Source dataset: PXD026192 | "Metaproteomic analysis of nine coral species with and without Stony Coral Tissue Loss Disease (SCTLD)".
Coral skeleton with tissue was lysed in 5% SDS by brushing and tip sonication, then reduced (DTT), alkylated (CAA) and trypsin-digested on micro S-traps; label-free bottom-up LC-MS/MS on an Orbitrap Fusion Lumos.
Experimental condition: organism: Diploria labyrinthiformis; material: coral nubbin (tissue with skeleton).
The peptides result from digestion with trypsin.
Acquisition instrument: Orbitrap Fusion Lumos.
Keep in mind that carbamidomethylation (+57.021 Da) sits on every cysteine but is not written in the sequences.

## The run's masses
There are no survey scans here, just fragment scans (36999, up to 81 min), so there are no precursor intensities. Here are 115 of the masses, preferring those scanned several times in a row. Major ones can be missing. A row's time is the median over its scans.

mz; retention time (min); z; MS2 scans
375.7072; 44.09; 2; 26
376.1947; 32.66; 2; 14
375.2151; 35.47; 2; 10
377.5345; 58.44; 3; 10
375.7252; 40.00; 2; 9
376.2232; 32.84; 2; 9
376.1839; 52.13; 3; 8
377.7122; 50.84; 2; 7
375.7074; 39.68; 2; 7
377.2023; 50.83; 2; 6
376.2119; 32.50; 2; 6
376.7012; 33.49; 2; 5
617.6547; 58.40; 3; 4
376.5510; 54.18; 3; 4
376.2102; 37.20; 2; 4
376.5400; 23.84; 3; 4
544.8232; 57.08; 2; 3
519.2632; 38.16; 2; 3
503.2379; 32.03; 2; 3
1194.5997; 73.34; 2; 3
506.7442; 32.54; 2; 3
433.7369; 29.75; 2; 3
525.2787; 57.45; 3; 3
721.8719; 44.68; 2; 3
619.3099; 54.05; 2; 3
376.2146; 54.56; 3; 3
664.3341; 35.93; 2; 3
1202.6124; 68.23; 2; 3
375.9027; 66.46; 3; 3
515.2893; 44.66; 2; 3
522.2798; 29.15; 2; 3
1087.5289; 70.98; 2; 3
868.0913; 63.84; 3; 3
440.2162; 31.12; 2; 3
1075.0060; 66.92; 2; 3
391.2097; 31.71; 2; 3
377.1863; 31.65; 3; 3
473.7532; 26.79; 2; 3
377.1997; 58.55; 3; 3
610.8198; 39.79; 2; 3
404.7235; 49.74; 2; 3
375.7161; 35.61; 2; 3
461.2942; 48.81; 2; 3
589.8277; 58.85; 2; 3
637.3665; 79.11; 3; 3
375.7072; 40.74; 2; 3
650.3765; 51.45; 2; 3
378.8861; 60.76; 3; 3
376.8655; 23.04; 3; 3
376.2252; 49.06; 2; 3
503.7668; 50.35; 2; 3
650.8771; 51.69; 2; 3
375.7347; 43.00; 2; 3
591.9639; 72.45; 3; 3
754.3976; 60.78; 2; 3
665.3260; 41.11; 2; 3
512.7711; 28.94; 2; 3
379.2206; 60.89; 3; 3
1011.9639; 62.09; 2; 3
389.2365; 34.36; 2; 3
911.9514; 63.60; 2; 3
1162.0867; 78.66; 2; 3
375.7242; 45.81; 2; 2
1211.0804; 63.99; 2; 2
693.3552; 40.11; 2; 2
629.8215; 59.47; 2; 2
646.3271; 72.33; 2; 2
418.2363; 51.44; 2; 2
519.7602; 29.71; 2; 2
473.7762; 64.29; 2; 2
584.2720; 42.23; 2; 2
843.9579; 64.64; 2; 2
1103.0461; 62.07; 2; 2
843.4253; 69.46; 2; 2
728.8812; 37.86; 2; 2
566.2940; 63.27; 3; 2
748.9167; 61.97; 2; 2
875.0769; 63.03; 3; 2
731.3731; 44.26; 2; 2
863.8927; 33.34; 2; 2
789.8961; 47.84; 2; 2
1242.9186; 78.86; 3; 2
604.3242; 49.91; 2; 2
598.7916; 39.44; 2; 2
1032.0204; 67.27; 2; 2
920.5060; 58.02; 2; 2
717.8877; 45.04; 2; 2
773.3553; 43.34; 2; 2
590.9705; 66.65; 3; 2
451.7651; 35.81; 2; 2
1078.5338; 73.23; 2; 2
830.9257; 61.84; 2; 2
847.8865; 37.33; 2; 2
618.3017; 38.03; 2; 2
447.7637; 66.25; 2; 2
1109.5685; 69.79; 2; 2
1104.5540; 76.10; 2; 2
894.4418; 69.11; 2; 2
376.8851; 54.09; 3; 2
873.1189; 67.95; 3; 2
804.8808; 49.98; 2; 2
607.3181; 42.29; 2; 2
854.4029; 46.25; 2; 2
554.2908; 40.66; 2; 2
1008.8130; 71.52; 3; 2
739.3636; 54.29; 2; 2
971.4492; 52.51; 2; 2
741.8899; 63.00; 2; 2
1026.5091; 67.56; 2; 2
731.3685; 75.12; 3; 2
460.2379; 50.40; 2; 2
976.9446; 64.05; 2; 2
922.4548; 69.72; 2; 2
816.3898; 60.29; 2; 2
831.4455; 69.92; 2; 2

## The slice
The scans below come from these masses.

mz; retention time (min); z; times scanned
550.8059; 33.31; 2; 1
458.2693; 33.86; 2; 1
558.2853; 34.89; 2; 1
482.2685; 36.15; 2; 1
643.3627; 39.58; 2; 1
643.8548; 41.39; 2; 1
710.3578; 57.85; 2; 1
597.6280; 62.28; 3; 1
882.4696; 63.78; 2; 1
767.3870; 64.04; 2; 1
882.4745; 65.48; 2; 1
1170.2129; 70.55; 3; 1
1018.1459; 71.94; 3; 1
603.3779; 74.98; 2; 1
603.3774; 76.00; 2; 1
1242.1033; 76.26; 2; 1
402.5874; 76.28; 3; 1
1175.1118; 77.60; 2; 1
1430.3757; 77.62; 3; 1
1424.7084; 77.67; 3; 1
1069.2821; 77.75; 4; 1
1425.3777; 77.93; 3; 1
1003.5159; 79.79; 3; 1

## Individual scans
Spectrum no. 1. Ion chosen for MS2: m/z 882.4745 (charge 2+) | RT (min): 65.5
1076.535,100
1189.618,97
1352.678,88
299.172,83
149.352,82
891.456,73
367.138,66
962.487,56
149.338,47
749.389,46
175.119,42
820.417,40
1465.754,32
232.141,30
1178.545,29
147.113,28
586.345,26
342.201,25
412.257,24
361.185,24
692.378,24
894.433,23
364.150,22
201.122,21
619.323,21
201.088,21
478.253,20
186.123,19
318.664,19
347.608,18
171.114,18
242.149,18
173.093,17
Ranking:
- AVQLYLNAAASSLTEGR (almost certain)
Explained peaks: 175.119 y1, 232.141 y2, 361.185 y3, 749.389 y7, 820.417 y8, 891.456 y9, 962.487 y10, 1076.535 y11, 1352.678 y13, 1465.754 y14, 171.114 b2, 299.172 b3, 412.257 b4, 1189.618 b12, 201.122 SL internal, 242.149 QL internal

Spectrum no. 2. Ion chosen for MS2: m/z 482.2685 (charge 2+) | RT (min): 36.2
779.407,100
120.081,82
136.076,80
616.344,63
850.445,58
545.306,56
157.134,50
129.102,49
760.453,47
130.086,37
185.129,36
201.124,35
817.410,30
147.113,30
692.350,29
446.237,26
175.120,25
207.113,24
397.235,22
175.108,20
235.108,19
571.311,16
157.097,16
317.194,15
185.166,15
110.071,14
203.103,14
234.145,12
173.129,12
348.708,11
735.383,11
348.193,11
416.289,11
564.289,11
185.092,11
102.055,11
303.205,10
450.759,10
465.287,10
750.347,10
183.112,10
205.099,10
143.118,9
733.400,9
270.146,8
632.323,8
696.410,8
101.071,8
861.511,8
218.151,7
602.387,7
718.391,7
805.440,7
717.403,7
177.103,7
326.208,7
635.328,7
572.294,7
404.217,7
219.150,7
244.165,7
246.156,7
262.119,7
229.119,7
Ranking:
- IAYAVEAAR (almost certain)
Explained peaks: 175.120 y1, 246.156 y2, 317.194 y3, 446.237 y4, 545.306 y5, 616.344 y6, 779.407 y7, 850.445 y8, 185.129 b2, 348.193 b3, 157.134 a2, 201.124 VE-28 internal, 207.113 AY-28 internal, 229.119 VE internal, 235.108 AY internal, 102.055 Imm-E, 136.076 Imm-Y

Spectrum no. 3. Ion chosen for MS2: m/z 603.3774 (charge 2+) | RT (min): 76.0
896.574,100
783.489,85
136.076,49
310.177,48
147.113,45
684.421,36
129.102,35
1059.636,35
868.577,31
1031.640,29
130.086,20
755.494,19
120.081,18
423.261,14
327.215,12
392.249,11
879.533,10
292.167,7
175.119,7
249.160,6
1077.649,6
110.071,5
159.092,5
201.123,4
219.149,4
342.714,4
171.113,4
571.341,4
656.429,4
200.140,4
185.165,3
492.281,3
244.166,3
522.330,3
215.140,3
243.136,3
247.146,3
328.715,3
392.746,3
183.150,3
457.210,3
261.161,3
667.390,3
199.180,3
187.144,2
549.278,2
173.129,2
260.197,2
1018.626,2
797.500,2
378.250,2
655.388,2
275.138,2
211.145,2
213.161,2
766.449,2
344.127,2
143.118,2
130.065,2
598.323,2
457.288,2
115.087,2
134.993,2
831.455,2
Ranking:
- VARPFLVLYK (almost certain)
Explained peaks: 147.113 y1, 310.177 y2, 423.261 y3, 522.330 y4, 879.533 y7, 171.113 b2, 327.215 b3, 571.341 b5, 684.421 b6, 342.714 b6^2+, 783.489 b7, 392.249 b7^2+, 896.574 b8, 1059.636 b9, 129.102 y1-18, 130.086 y1-17, 292.167 y2-18, 667.390 b6-17, 143.118 a2, 656.429 a6, 755.494 a7, 868.577 a8, 1031.640 a9, 185.165 LV-28 internal, 213.161 LV internal, 261.161 FL internal, 120.081 Imm-F, 136.076 Imm-Y

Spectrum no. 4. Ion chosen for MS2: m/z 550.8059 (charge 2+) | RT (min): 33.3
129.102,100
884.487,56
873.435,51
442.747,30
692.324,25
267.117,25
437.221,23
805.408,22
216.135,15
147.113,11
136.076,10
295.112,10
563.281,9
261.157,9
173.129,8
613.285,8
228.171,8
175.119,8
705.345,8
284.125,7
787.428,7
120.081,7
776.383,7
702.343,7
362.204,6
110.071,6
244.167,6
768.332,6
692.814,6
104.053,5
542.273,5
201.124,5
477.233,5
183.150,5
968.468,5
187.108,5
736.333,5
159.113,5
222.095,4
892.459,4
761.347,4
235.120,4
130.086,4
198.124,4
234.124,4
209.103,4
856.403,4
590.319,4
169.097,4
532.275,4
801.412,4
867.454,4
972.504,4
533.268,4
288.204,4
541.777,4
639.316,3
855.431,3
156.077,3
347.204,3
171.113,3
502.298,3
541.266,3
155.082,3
Ranking:
- KVPADITDNK (almost certain)
Explained peaks: 147.113 y1, 261.157 y2, 477.233 y4, 590.319 y5, 705.345 y6, 776.383 y7, 873.435 y8, 437.221 y8^2+, 972.504 y9, 228.171 b2, 129.102 y1-18, 130.086 y1-17, 855.431 y8-18, 856.403 y8-17, 284.125 PAD internal, 613.285 PADITD internal

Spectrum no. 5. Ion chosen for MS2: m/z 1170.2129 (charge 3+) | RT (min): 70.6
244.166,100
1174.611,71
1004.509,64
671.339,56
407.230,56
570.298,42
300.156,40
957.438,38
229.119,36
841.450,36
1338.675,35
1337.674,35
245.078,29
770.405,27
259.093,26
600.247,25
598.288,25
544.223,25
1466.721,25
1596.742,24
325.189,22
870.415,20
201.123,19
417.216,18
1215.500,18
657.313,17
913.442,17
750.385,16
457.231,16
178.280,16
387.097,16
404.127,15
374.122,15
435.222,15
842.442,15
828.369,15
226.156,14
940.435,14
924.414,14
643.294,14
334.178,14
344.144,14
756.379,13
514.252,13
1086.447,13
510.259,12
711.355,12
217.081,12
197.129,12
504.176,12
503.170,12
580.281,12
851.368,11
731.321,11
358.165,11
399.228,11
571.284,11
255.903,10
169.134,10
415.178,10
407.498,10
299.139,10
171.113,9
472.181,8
Ranking:
- VEAVDELNSPVQCDIDEEEYGIYAVTYYPK (almost certain)
Explained peaks: 244.166 y2, 407.230 y3, 570.298 y4, 671.339 y5, 770.405 y6, 841.450 y7, 1004.509 y8, 1174.611 y10, 1337.674 y11, 1466.721 y12, 229.119 b2, 300.156 b3, 399.228 b4, 514.252 b5, 643.294 b6, 756.379 b7, 870.415 b8, 957.438 b9, 226.156 y2-18, 1596.742 y27-17^2+, 940.435 b9-17, 201.123 a2, 169.134 PV-28 internal, 171.113 AV internal, 197.129 PV internal, 217.081 DE-28 internal, 245.078 DE internal, 259.093 EE internal, 325.189 PVQ internal, 334.178 YGI internal, 344.144 VDE internal, 374.122 DEE internal, 404.127 QCD internal, 435.222 YAVT internal, 457.231 VDEL internal, 504.176 CDID internal, 600.247 PVQCD internal, 1338.675 y11 13C

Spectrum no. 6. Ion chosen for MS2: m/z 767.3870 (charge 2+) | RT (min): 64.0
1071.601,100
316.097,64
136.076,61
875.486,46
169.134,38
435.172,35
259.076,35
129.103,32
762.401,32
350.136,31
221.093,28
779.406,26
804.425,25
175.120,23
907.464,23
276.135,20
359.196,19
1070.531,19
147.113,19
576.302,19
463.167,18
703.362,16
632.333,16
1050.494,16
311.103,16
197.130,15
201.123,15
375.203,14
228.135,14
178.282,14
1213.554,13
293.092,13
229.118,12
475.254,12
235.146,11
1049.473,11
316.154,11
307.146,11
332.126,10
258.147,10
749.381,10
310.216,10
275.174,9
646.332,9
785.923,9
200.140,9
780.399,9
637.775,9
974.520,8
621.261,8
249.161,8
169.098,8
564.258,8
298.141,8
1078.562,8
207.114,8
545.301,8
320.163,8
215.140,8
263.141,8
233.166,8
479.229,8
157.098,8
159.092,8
Ranking:
- [-17.0265]-QMGYPVLSVTAEQK (almost certain)
Explained peaks: 147.113 y1, 275.174 y2, 475.254 y4, 576.302 y5, 762.401 y7, 875.486 y8, 1071.601 y10, 463.167 b4, 129.103 y1-18, 258.147 y2-17, 703.362 y13-17^2+, 435.172 a4, 310.216 PVL internal, 359.196 SVTA internal, 136.076 Imm-Y

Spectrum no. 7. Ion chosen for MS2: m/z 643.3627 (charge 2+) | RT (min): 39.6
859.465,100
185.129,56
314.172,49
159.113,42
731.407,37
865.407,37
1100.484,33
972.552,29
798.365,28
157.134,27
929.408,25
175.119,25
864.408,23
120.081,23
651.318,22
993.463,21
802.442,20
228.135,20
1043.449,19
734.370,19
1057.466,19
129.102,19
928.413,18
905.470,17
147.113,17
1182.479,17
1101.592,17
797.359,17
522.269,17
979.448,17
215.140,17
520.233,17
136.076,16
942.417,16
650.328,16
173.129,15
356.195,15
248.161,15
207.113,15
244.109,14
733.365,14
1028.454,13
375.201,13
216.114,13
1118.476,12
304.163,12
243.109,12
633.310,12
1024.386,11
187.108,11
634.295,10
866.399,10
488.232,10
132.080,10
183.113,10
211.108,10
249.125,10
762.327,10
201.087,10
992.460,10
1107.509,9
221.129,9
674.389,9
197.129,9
Ranking:
- LAELGAGNGGVVTK (almost certain)
Explained peaks: 147.113 y1, 248.161 y2, 674.389 y7, 731.407 y8, 802.442 y9, 859.465 y10, 972.552 y11, 1101.592 y12, 185.129 b2, 314.172 b3, 129.102 y1-18, 157.134 a2, 243.109 AGN internal

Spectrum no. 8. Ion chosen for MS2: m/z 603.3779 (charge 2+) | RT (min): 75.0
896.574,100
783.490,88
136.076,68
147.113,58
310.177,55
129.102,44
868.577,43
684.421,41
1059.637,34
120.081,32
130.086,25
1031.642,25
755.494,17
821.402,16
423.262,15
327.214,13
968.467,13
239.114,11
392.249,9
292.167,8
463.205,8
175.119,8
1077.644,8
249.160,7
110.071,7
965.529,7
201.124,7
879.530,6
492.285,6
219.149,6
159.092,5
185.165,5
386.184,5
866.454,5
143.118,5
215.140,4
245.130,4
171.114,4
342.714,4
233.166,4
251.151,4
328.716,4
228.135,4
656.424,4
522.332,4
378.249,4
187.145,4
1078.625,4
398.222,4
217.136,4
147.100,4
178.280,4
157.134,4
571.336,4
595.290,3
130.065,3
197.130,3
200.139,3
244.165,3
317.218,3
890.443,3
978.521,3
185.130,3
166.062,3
Same precursor as scan 3. The peaks in common include scan 3's b7^2+, b8, b9, y1, y2, y3, y4 and y7.
Ranking:
- VARPFLVLYK (almost certain)
Explained peaks: 147.113 y1, 310.177 y2, 423.262 y3, 522.332 y4, 879.530 y7, 171.114 b2, 327.214 b3, 571.336 b5, 684.421 b6, 342.714 b6^2+, 783.490 b7, 392.249 b7^2+, 896.574 b8, 1059.637 b9, 129.102 y1-18, 130.086 y1-17, 292.167 y2-18, 143.118 a2, 656.424 a6, 755.494 a7, 868.577 a8, 1031.642 a9, 217.136 PF-28 internal, 245.130 PF internal, 120.081 Imm-F, 136.076 Imm-Y

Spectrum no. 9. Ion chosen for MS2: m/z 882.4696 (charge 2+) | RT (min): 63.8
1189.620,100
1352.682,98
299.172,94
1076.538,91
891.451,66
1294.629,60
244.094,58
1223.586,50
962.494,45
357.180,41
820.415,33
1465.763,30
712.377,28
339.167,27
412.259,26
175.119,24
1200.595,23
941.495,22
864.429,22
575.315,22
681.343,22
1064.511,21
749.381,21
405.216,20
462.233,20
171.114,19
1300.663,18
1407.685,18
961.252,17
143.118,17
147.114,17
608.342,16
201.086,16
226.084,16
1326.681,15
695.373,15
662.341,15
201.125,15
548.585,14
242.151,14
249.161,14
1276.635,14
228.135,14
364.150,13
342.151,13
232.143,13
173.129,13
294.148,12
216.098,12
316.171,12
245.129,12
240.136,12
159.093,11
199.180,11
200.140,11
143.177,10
The same precursor as scan 1, but 2 min earlier. The peaks in common include scan 1's y2, y7, y8, y9, y10, y11, y13 and y14.
Ranking:
- AVQLYLNAAASSLTEGR (almost certain)
Explained peaks: 175.119 y1, 232.143 y2, 462.233 y4, 662.341 y6, 749.381 y7, 820.415 y8, 891.451 y9, 962.494 y10, 1076.538 y11, 1352.682 y13, 1465.763 y14, 171.114 b2, 299.172 b3, 412.259 b4, 575.315 b5, 1189.620 b12, 143.118 a2, 173.129 SL-28 internal, 200.140 VQ-28 internal, 201.125 SL internal, 228.135 VQ internal, 242.151 QL internal, 405.216 QLY internal

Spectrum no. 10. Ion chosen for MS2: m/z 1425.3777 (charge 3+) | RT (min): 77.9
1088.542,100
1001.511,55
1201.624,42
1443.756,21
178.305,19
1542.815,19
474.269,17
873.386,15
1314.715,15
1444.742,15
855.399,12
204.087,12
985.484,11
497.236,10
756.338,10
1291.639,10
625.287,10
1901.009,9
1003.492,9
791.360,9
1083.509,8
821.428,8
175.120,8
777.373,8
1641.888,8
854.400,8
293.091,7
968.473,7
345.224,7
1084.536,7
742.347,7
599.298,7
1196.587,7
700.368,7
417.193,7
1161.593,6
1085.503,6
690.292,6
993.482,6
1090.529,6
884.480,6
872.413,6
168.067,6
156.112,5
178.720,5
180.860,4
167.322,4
Ranking:
- TTDVTGDISLPEGVEMVMPGDNIQMVVELISPIAMDEGLR with an M+2 precursor (more likely than not)
- TTDVTGDISLPEGVEMVMPGDN[+0.9840]IQMVVELISPIAMDEGLR with an M+1 precursor (less likely)
Explained peaks, taking the likeliest candidate: 175.120 y1, 345.224 y3, 474.269 y4, 791.360 y7, 1001.511 y9, 1088.542 y10, 1201.624 y11, 1314.715 y12, 1443.756 y13, 1542.815 y14, 1641.888 y15, 1901.009 y17, 417.193 b4, 690.292 b7, 1003.492 b10, 872.413 b9-18, 985.484 b10-18, 497.236 PGDNI internal

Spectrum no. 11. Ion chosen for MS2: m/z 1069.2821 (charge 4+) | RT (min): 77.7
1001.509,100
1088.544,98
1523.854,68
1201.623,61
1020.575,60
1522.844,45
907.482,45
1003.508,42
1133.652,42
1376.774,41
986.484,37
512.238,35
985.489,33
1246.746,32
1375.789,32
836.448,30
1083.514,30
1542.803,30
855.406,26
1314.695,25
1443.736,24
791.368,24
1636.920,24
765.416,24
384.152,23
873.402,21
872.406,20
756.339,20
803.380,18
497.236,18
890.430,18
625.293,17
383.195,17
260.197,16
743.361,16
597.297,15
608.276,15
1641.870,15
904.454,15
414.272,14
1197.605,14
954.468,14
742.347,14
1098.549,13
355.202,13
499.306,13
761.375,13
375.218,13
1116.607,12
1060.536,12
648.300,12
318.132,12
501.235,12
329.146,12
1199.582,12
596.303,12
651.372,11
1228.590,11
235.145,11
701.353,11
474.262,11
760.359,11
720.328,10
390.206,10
Ranking:
- TTDVTGDISLPEGVEMVMPGDNIQMVVELISPIAMDEGLR with an M+2 precursor (about even)
- TTDVTGDISLPEGVEMVMPGDN[+0.9840]IQMVVELISPIAMDEGLR with an M+1 precursor (less likely)
Explained peaks, taking the likeliest candidate: 474.262 y4, 720.328 y6, 791.368 y7, 904.454 y8, 1001.509 y9, 1088.544 y10, 1201.623 y11, 1314.695 y12, 1443.736 y13, 1542.803 y14, 1641.870 y15, 318.132 b3, 803.380 b8, 1003.508 b10, 872.406 b9-18, 985.489 b10-18, 384.152 PGDN internal, 497.236 PGDNI internal, 625.293 PGDNIQ internal, 873.402 b9-18 13C, 986.484 b10-18 13C

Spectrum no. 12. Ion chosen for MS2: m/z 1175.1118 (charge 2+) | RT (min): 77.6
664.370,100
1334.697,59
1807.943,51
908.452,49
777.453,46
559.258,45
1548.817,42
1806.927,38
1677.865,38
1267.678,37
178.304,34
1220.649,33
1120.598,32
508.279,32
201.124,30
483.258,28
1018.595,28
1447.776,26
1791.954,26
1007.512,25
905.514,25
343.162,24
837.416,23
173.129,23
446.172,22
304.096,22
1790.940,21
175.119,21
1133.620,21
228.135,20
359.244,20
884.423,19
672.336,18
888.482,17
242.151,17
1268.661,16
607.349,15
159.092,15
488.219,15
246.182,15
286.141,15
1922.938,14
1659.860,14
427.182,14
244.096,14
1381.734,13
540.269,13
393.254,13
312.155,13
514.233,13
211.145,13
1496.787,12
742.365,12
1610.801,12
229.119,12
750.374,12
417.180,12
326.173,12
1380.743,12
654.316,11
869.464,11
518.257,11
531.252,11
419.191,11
Ranking:
- AALDGMLETLNSDIQIGVDFVK (almost certain)
Explained peaks: 246.182 y2, 393.254 y3, 508.279 y4, 607.349 y5, 664.370 y6, 777.453 y7, 905.514 y8, 1018.595 y9, 1133.620 y10, 1220.649 y11, 1334.697 y12, 1447.776 y13, 1548.817 y14, 1677.865 y15, 1790.940 y16, 559.258 b6, 672.336 b7, 888.482 y8-17, 1659.860 y15-18, 654.316 b7-18, 884.423 b9-18, 201.124 LD-28 internal, 228.135 LN internal, 229.119 LD internal, 242.151 IQ internal, 286.141 LDG internal, 304.096 DGM internal, 417.180 LDGM internal, 419.191 GVDF internal, 1791.954 y16 13C

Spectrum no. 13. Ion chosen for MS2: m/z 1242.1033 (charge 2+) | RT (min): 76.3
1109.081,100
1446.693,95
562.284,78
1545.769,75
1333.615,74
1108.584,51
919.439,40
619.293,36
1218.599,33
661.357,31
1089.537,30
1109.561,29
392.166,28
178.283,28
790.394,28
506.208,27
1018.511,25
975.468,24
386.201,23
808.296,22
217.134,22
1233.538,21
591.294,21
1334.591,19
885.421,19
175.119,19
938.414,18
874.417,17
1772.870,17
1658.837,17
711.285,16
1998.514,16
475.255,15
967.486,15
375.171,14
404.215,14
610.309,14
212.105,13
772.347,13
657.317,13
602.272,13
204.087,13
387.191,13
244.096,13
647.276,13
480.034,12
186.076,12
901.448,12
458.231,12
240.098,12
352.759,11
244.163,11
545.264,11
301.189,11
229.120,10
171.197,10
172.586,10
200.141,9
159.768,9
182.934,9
Ranking:
- GFDPFM[+15.9949]NLVLDEAVEEVSAQEK (highly likely)
Explained peaks: 404.215 y3, 475.255 y4, 562.284 y5, 661.357 y6, 790.394 y7, 919.439 y8, 1018.511 y9, 1089.537 y10, 1218.599 y11, 1333.615 y12, 1446.693 y13, 1545.769 y14, 1658.837 y15, 1772.870 y16, 711.285 b6, 938.414 b8, 386.201 y3-18, 387.191 y3-17, 458.231 y4-17, 545.264 y5-17, 808.296 b7-17, 874.417 b8-64, 229.120 LD internal, 375.171 M[+15.9949]NL internal, 392.166 PFM[+15.9949] internal, 506.208 PFM[+15.9949]N internal, 619.293 PFM[+15.9949]NL internal

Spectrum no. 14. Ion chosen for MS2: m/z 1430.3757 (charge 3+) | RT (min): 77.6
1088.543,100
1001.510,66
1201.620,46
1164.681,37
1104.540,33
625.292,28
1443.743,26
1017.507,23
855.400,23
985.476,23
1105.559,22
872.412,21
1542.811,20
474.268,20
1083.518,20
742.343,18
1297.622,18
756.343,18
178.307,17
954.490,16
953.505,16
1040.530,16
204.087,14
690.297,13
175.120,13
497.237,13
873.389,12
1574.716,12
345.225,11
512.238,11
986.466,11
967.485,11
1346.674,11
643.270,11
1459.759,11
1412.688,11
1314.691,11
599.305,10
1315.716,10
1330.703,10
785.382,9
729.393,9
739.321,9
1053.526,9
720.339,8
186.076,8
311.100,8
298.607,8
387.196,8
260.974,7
Ranking:
- TTDVTGDISLPEGVEMVMPGDNIQM[+15.9949]VVELISPIAMDEGLR with an M+1 precursor (less likely)
- TTDVTGDISLPEGVEMVM[+15.9949]PGDNIQMVVELISPIAMDEGLR with an M+1 precursor (less likely)
- TTDVTGDISLPEGVEM[+15.9949]VMPGDNIQMVVELISPIAMDEGLR with an M+1 precursor (less likely)
Explained peaks, taking the likeliest candidate: 175.120 y1, 345.225 y3, 474.268 y4, 720.339 y6, 1001.510 y9, 1088.543 y10, 1201.620 y11, 1443.743 y13, 1542.811 y14, 690.297 b7, 872.412 b9-18, 985.476 b10-18, 497.237 PGDNI internal, 512.238 PEGVE internal, 625.292 PGDNIQ internal

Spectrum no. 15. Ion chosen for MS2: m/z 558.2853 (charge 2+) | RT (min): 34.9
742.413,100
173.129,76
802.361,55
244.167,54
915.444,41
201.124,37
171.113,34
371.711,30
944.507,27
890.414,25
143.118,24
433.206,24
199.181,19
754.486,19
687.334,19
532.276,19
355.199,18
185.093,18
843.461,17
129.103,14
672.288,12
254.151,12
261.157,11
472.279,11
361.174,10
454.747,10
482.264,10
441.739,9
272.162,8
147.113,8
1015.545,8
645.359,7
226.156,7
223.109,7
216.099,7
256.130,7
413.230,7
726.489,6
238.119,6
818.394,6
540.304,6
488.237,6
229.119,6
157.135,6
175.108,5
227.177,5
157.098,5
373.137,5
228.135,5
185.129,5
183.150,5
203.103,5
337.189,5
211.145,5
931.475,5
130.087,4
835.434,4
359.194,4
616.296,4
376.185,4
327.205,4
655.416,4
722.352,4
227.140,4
Ranking:
- SLIDAQEN[+0.9840]PK (almost certain)
Explained peaks: 147.113 y1, 244.167 y2, 359.194 y3, 488.237 y4, 616.296 y5, 687.334 y6, 802.361 y7, 915.444 y8, 201.124 b2, 129.103 y1-18, 130.087 y1-17, 226.156 y2-18, 227.140 y2-17, 482.264 b5-18, 173.129 a2, 373.137 QEN[+0.9840] internal

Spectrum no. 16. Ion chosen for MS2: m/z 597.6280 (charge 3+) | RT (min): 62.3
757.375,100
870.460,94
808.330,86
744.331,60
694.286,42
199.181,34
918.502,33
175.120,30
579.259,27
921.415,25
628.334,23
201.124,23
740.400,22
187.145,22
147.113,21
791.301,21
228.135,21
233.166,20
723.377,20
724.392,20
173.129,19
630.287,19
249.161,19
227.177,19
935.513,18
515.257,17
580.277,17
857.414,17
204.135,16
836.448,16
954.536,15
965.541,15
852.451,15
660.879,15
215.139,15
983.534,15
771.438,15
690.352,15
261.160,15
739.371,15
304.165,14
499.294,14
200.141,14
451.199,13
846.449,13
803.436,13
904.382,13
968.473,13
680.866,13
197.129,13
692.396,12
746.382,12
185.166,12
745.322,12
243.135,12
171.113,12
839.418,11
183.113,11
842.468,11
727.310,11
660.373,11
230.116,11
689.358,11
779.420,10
Ranking:
- KQELEELLNDQM[+15.9949]ER (almost certain)
Explained peaks: 175.120 y1, 304.165 y2, 451.199 y3, 579.259 y4, 694.286 y5, 808.330 y6, 921.415 y7, 499.294 b4, 628.334 b5, 757.375 b6, 870.460 b7, 515.257 y4-64, 630.287 y5-64, 744.331 y6-64, 791.301 y6-17, 857.414 y7-64, 904.382 y7-17, 739.371 b6-18, 852.451 b7-18, 965.541 b8-18, 842.468 a7, 199.181 LL-28 internal, 200.141 LN-28 internal, 215.139 EL-28 internal, 227.177 LL internal, 228.135 LN internal, 243.135 EL internal

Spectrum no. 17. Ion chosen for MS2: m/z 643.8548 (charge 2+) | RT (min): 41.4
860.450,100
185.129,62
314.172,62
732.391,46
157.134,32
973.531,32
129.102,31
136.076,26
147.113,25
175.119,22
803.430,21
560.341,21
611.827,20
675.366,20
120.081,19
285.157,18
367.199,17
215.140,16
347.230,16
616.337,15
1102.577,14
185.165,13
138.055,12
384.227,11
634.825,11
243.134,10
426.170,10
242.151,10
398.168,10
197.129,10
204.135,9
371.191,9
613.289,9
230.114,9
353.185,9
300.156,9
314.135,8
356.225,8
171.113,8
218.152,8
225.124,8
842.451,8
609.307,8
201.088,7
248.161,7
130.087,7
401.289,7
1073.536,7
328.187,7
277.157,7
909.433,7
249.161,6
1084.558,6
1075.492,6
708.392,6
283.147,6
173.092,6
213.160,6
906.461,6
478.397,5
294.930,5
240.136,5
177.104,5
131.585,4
Compared with scan 7, the neutral mass is about 0.98 Da heavier. Shared peaks include that scan's b2, b3, y1 and y2. Shifted by that mass: scan 7's y7 to 675.366, y8 to 732.391, y9 to 803.430, y10 to 860.450, y11 to 973.531.
Ranking:
- LAELGAGN[+0.9840]GGVVTK (almost certain)
Explained peaks: 147.113 y1, 248.161 y2, 347.230 y3, 560.341 y6, 675.366 y7, 732.391 y8, 803.430 y9, 860.450 y10, 973.531 y11, 1102.577 y12, 185.129 b2, 314.172 b3, 129.102 y1-18, 130.087 y1-17, 1084.558 y12-18, 157.134 a2, 171.113 LG internal, 173.092 AE-28 internal, 201.088 AE internal, 215.140 EL-28 internal, 225.124 EL-18 internal, 242.151 LGA internal, 243.134 EL internal, 300.156 ELG internal, 371.191 AELG internal

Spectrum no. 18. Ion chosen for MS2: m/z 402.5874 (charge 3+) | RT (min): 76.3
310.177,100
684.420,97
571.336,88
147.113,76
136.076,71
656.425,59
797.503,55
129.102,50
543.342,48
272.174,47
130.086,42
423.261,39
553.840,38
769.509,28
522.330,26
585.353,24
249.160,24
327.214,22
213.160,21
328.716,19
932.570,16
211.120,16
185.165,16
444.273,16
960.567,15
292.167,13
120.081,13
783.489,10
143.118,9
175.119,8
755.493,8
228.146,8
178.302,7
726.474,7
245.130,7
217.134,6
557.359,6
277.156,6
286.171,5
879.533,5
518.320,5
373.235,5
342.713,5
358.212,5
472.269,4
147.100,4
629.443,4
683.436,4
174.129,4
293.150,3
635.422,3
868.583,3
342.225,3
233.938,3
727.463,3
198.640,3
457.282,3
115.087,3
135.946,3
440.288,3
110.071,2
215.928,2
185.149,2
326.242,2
The same neutral mass as scan 3, at another charge and at about the same time. Recurring here: scan 3's b6, b6^2+, b7, y1, y2, y3, y4 and y7.
Ranking:
- VARPFLVLYK (almost certain)
Explained peaks: 147.113 y1, 310.177 y2, 423.261 y3, 522.330 y4, 879.533 y7, 518.320 y8^2+, 553.840 y9^2+, 327.214 b3, 571.336 b5, 286.171 b5^2+, 684.420 b6, 342.713 b6^2+, 783.489 b7, 129.102 y1-18, 130.086 y1-17, 292.167 y2-18, 293.150 y2-17, 143.118 a2, 543.342 a5, 656.425 a6, 755.493 a7, 185.165 LV-28 internal, 213.160 LV internal, 217.134 PF-28 internal, 228.146 AR internal, 245.130 PF internal, 249.160 LY-28 internal, 277.156 LY internal, 326.242 LVL internal, 358.212 PFL internal, 457.282 PFLV internal, 472.269 ARPF internal, 120.081 Imm-F, 136.076 Imm-Y

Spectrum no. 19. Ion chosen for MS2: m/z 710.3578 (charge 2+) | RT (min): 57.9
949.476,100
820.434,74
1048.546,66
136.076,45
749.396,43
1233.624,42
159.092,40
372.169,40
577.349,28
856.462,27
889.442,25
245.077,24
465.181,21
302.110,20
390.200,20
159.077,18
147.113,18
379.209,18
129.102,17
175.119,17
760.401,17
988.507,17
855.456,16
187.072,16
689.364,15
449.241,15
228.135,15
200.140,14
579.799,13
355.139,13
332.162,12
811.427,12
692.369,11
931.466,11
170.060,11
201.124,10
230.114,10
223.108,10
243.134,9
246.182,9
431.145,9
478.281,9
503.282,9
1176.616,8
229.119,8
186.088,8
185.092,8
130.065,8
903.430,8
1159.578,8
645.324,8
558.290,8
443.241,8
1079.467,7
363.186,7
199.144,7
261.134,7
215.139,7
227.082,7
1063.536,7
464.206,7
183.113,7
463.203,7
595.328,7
Ranking:
- WGQVEAGDVVGFR (almost certain)
Explained peaks: 175.119 y1, 379.209 y3, 478.281 y4, 577.349 y5, 692.369 y6, 749.396 y7, 820.434 y8, 949.476 y9, 1048.546 y10, 1176.616 y11, 1233.624 y12, 372.169 b3, 931.466 y9-18, 1159.578 y11-17, 579.799 y11-18^2+, 355.139 b3-17, 186.088 GQ internal, 199.144 VV internal, 200.140 QV-28 internal, 201.124 VE-28 internal, 228.135 QV internal, 229.119 VE internal, 159.092 Imm-W

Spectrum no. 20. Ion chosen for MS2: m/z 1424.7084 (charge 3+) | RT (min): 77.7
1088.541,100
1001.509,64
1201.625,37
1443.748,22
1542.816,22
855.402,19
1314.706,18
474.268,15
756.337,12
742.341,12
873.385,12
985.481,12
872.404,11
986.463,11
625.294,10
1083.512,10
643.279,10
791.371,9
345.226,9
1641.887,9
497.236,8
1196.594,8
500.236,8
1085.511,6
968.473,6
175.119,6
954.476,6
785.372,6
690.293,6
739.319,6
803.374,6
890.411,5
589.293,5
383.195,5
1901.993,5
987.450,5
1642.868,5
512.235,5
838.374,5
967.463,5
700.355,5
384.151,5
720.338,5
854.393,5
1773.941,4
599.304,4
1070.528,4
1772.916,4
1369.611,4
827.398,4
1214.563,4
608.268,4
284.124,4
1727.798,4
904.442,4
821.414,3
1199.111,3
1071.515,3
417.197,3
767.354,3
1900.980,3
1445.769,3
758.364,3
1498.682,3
Ranking:
- TTDVTGDISLPEGVEMVMPGDNIQMVVELISPIAMDEGLR (almost certain)
Explained peaks: 175.119 y1, 345.226 y3, 474.268 y4, 589.293 y5, 720.338 y6, 791.371 y7, 1001.509 y9, 1088.541 y10, 1201.625 y11, 1314.706 y12, 1443.748 y13, 1542.816 y14, 1641.887 y15, 1772.916 y16, 1900.980 y17, 1199.111 y22^2+, 417.197 b4, 690.293 b7, 803.374 b8, 890.411 b9, 1070.528 y10-18, 1071.515 y10-17, 500.236 b5-18, 785.372 b8-18, 872.404 b9-18, 985.481 b10-18, 284.124 PEG internal, 383.195 PEGV internal, 384.151 PGDN internal, 497.236 PGDNI internal, 512.235 PEGVE internal, 625.294 PGDNIQ internal, 643.279 PEGVEM internal, 1901.993 y17 13C

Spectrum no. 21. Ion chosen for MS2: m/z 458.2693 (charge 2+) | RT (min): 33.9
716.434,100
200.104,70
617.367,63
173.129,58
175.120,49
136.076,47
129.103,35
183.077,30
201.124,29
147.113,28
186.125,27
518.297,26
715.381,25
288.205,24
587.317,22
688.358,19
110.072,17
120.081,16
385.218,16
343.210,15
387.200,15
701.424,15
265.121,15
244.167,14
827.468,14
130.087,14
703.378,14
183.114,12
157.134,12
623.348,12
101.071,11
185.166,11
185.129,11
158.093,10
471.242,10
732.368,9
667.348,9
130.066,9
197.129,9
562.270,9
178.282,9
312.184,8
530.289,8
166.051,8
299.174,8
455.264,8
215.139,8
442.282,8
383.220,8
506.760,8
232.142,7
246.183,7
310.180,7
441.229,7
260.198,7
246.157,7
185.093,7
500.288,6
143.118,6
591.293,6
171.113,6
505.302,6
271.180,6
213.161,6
Ranking:
- AQVVTEIR (more likely than not)
Explained peaks: 175.120 y1, 288.205 y2, 518.297 y4, 617.367 y5, 716.434 y6, 200.104 b2, 299.174 b3, 158.093 y1-17, 500.288 y4-18, 827.468 y7-17, 183.077 b2-17, 271.180 a3, 101.071 Imm-Q

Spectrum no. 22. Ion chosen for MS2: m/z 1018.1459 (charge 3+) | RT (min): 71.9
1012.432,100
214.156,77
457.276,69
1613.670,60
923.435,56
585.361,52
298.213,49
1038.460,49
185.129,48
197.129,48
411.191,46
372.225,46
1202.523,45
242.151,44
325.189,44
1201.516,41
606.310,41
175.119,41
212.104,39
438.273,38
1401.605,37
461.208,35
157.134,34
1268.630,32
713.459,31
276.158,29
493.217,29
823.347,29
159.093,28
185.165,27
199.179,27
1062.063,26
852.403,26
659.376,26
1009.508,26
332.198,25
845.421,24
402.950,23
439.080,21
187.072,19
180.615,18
Ranking:
- ALIISAPYEAPPESPDAEYDMWLCTGR (highly likely)
Explained peaks: 175.119 y1, 493.217 y4, 606.310 y5, 923.435 y7, 1038.460 y8, 1201.516 y9, 1401.605 y11, 1613.670 y13, 1012.432 y17^2+, 185.129 b2, 298.213 b3, 157.134 a2, 411.191 PPES internal, 461.208 APYE internal, 159.093 Imm-W, 1202.523 y9 13C

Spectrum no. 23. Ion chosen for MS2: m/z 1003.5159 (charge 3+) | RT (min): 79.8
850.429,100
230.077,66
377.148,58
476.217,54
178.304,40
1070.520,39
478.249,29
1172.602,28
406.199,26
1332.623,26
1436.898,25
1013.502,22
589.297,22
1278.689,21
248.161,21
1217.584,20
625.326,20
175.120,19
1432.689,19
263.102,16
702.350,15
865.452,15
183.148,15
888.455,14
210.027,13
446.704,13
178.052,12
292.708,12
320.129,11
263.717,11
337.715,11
Ranking:
- DNFVIIYELLDELVDFGYPQFTETK (highly likely)
Explained peaks: 248.161 y2, 478.249 y4, 625.326 y5, 850.429 y7, 1013.502 y8, 1070.520 y9, 1217.584 y10, 1332.623 y11, 230.077 b2, 377.148 b3, 476.217 b4, 589.297 b5, 865.452 b7, 263.102 DF internal, 406.199 IYE internal

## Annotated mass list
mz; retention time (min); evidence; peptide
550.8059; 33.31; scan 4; KVPADITDNK
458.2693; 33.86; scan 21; AQVVTEIR (uncertain)
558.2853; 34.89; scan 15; SLIDAQEN[+0.9840]PK
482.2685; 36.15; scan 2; IAYAVEAAR
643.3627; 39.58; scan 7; LAELGAGNGGVVTK
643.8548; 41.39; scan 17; LAELGAGN[+0.9840]GGVVTK
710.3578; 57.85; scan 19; WGQVEAGDVVGFR
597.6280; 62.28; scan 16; KQELEELLNDQM[+15.9949]ER
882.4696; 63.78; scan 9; AVQLYLNAAASSLTEGR
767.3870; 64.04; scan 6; [-17.0265]-QMGYPVLSVTAEQK
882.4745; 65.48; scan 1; AVQLYLNAAASSLTEGR
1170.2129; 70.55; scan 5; VEAVDELNSPVQCDIDEEEYGIYAVTYYPK
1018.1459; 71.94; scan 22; ALIISAPYEAPPESPDAEYDMWLCTGR
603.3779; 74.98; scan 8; VARPFLVLYK
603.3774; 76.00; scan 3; VARPFLVLYK
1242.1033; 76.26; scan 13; GFDPFM[+15.9949]NLVLDEAVEEVSAQEK
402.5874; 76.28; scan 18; VARPFLVLYK
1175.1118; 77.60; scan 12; AALDGMLETLNSDIQIGVDFVK
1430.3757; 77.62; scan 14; TTDVTGDISLPEGVEMVMPGDNIQM[+15.9949]VVELISPIAMDEGLR with an M+1 precursor (site uncertain)
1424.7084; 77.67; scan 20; TTDVTGDISLPEGVEMVMPGDNIQMVVELISPIAMDEGLR
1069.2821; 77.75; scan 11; TTDVTGDISLPEGVEMVMPGDNIQMVVELISPIAMDEGLR with an M+2 precursor (uncertain)
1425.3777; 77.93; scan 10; TTDVTGDISLPEGVEMVMPGDNIQMVVELISPIAMDEGLR with an M+2 precursor (uncertain)
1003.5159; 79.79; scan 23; DNFVIIYELLDELVDFGYPQFTETK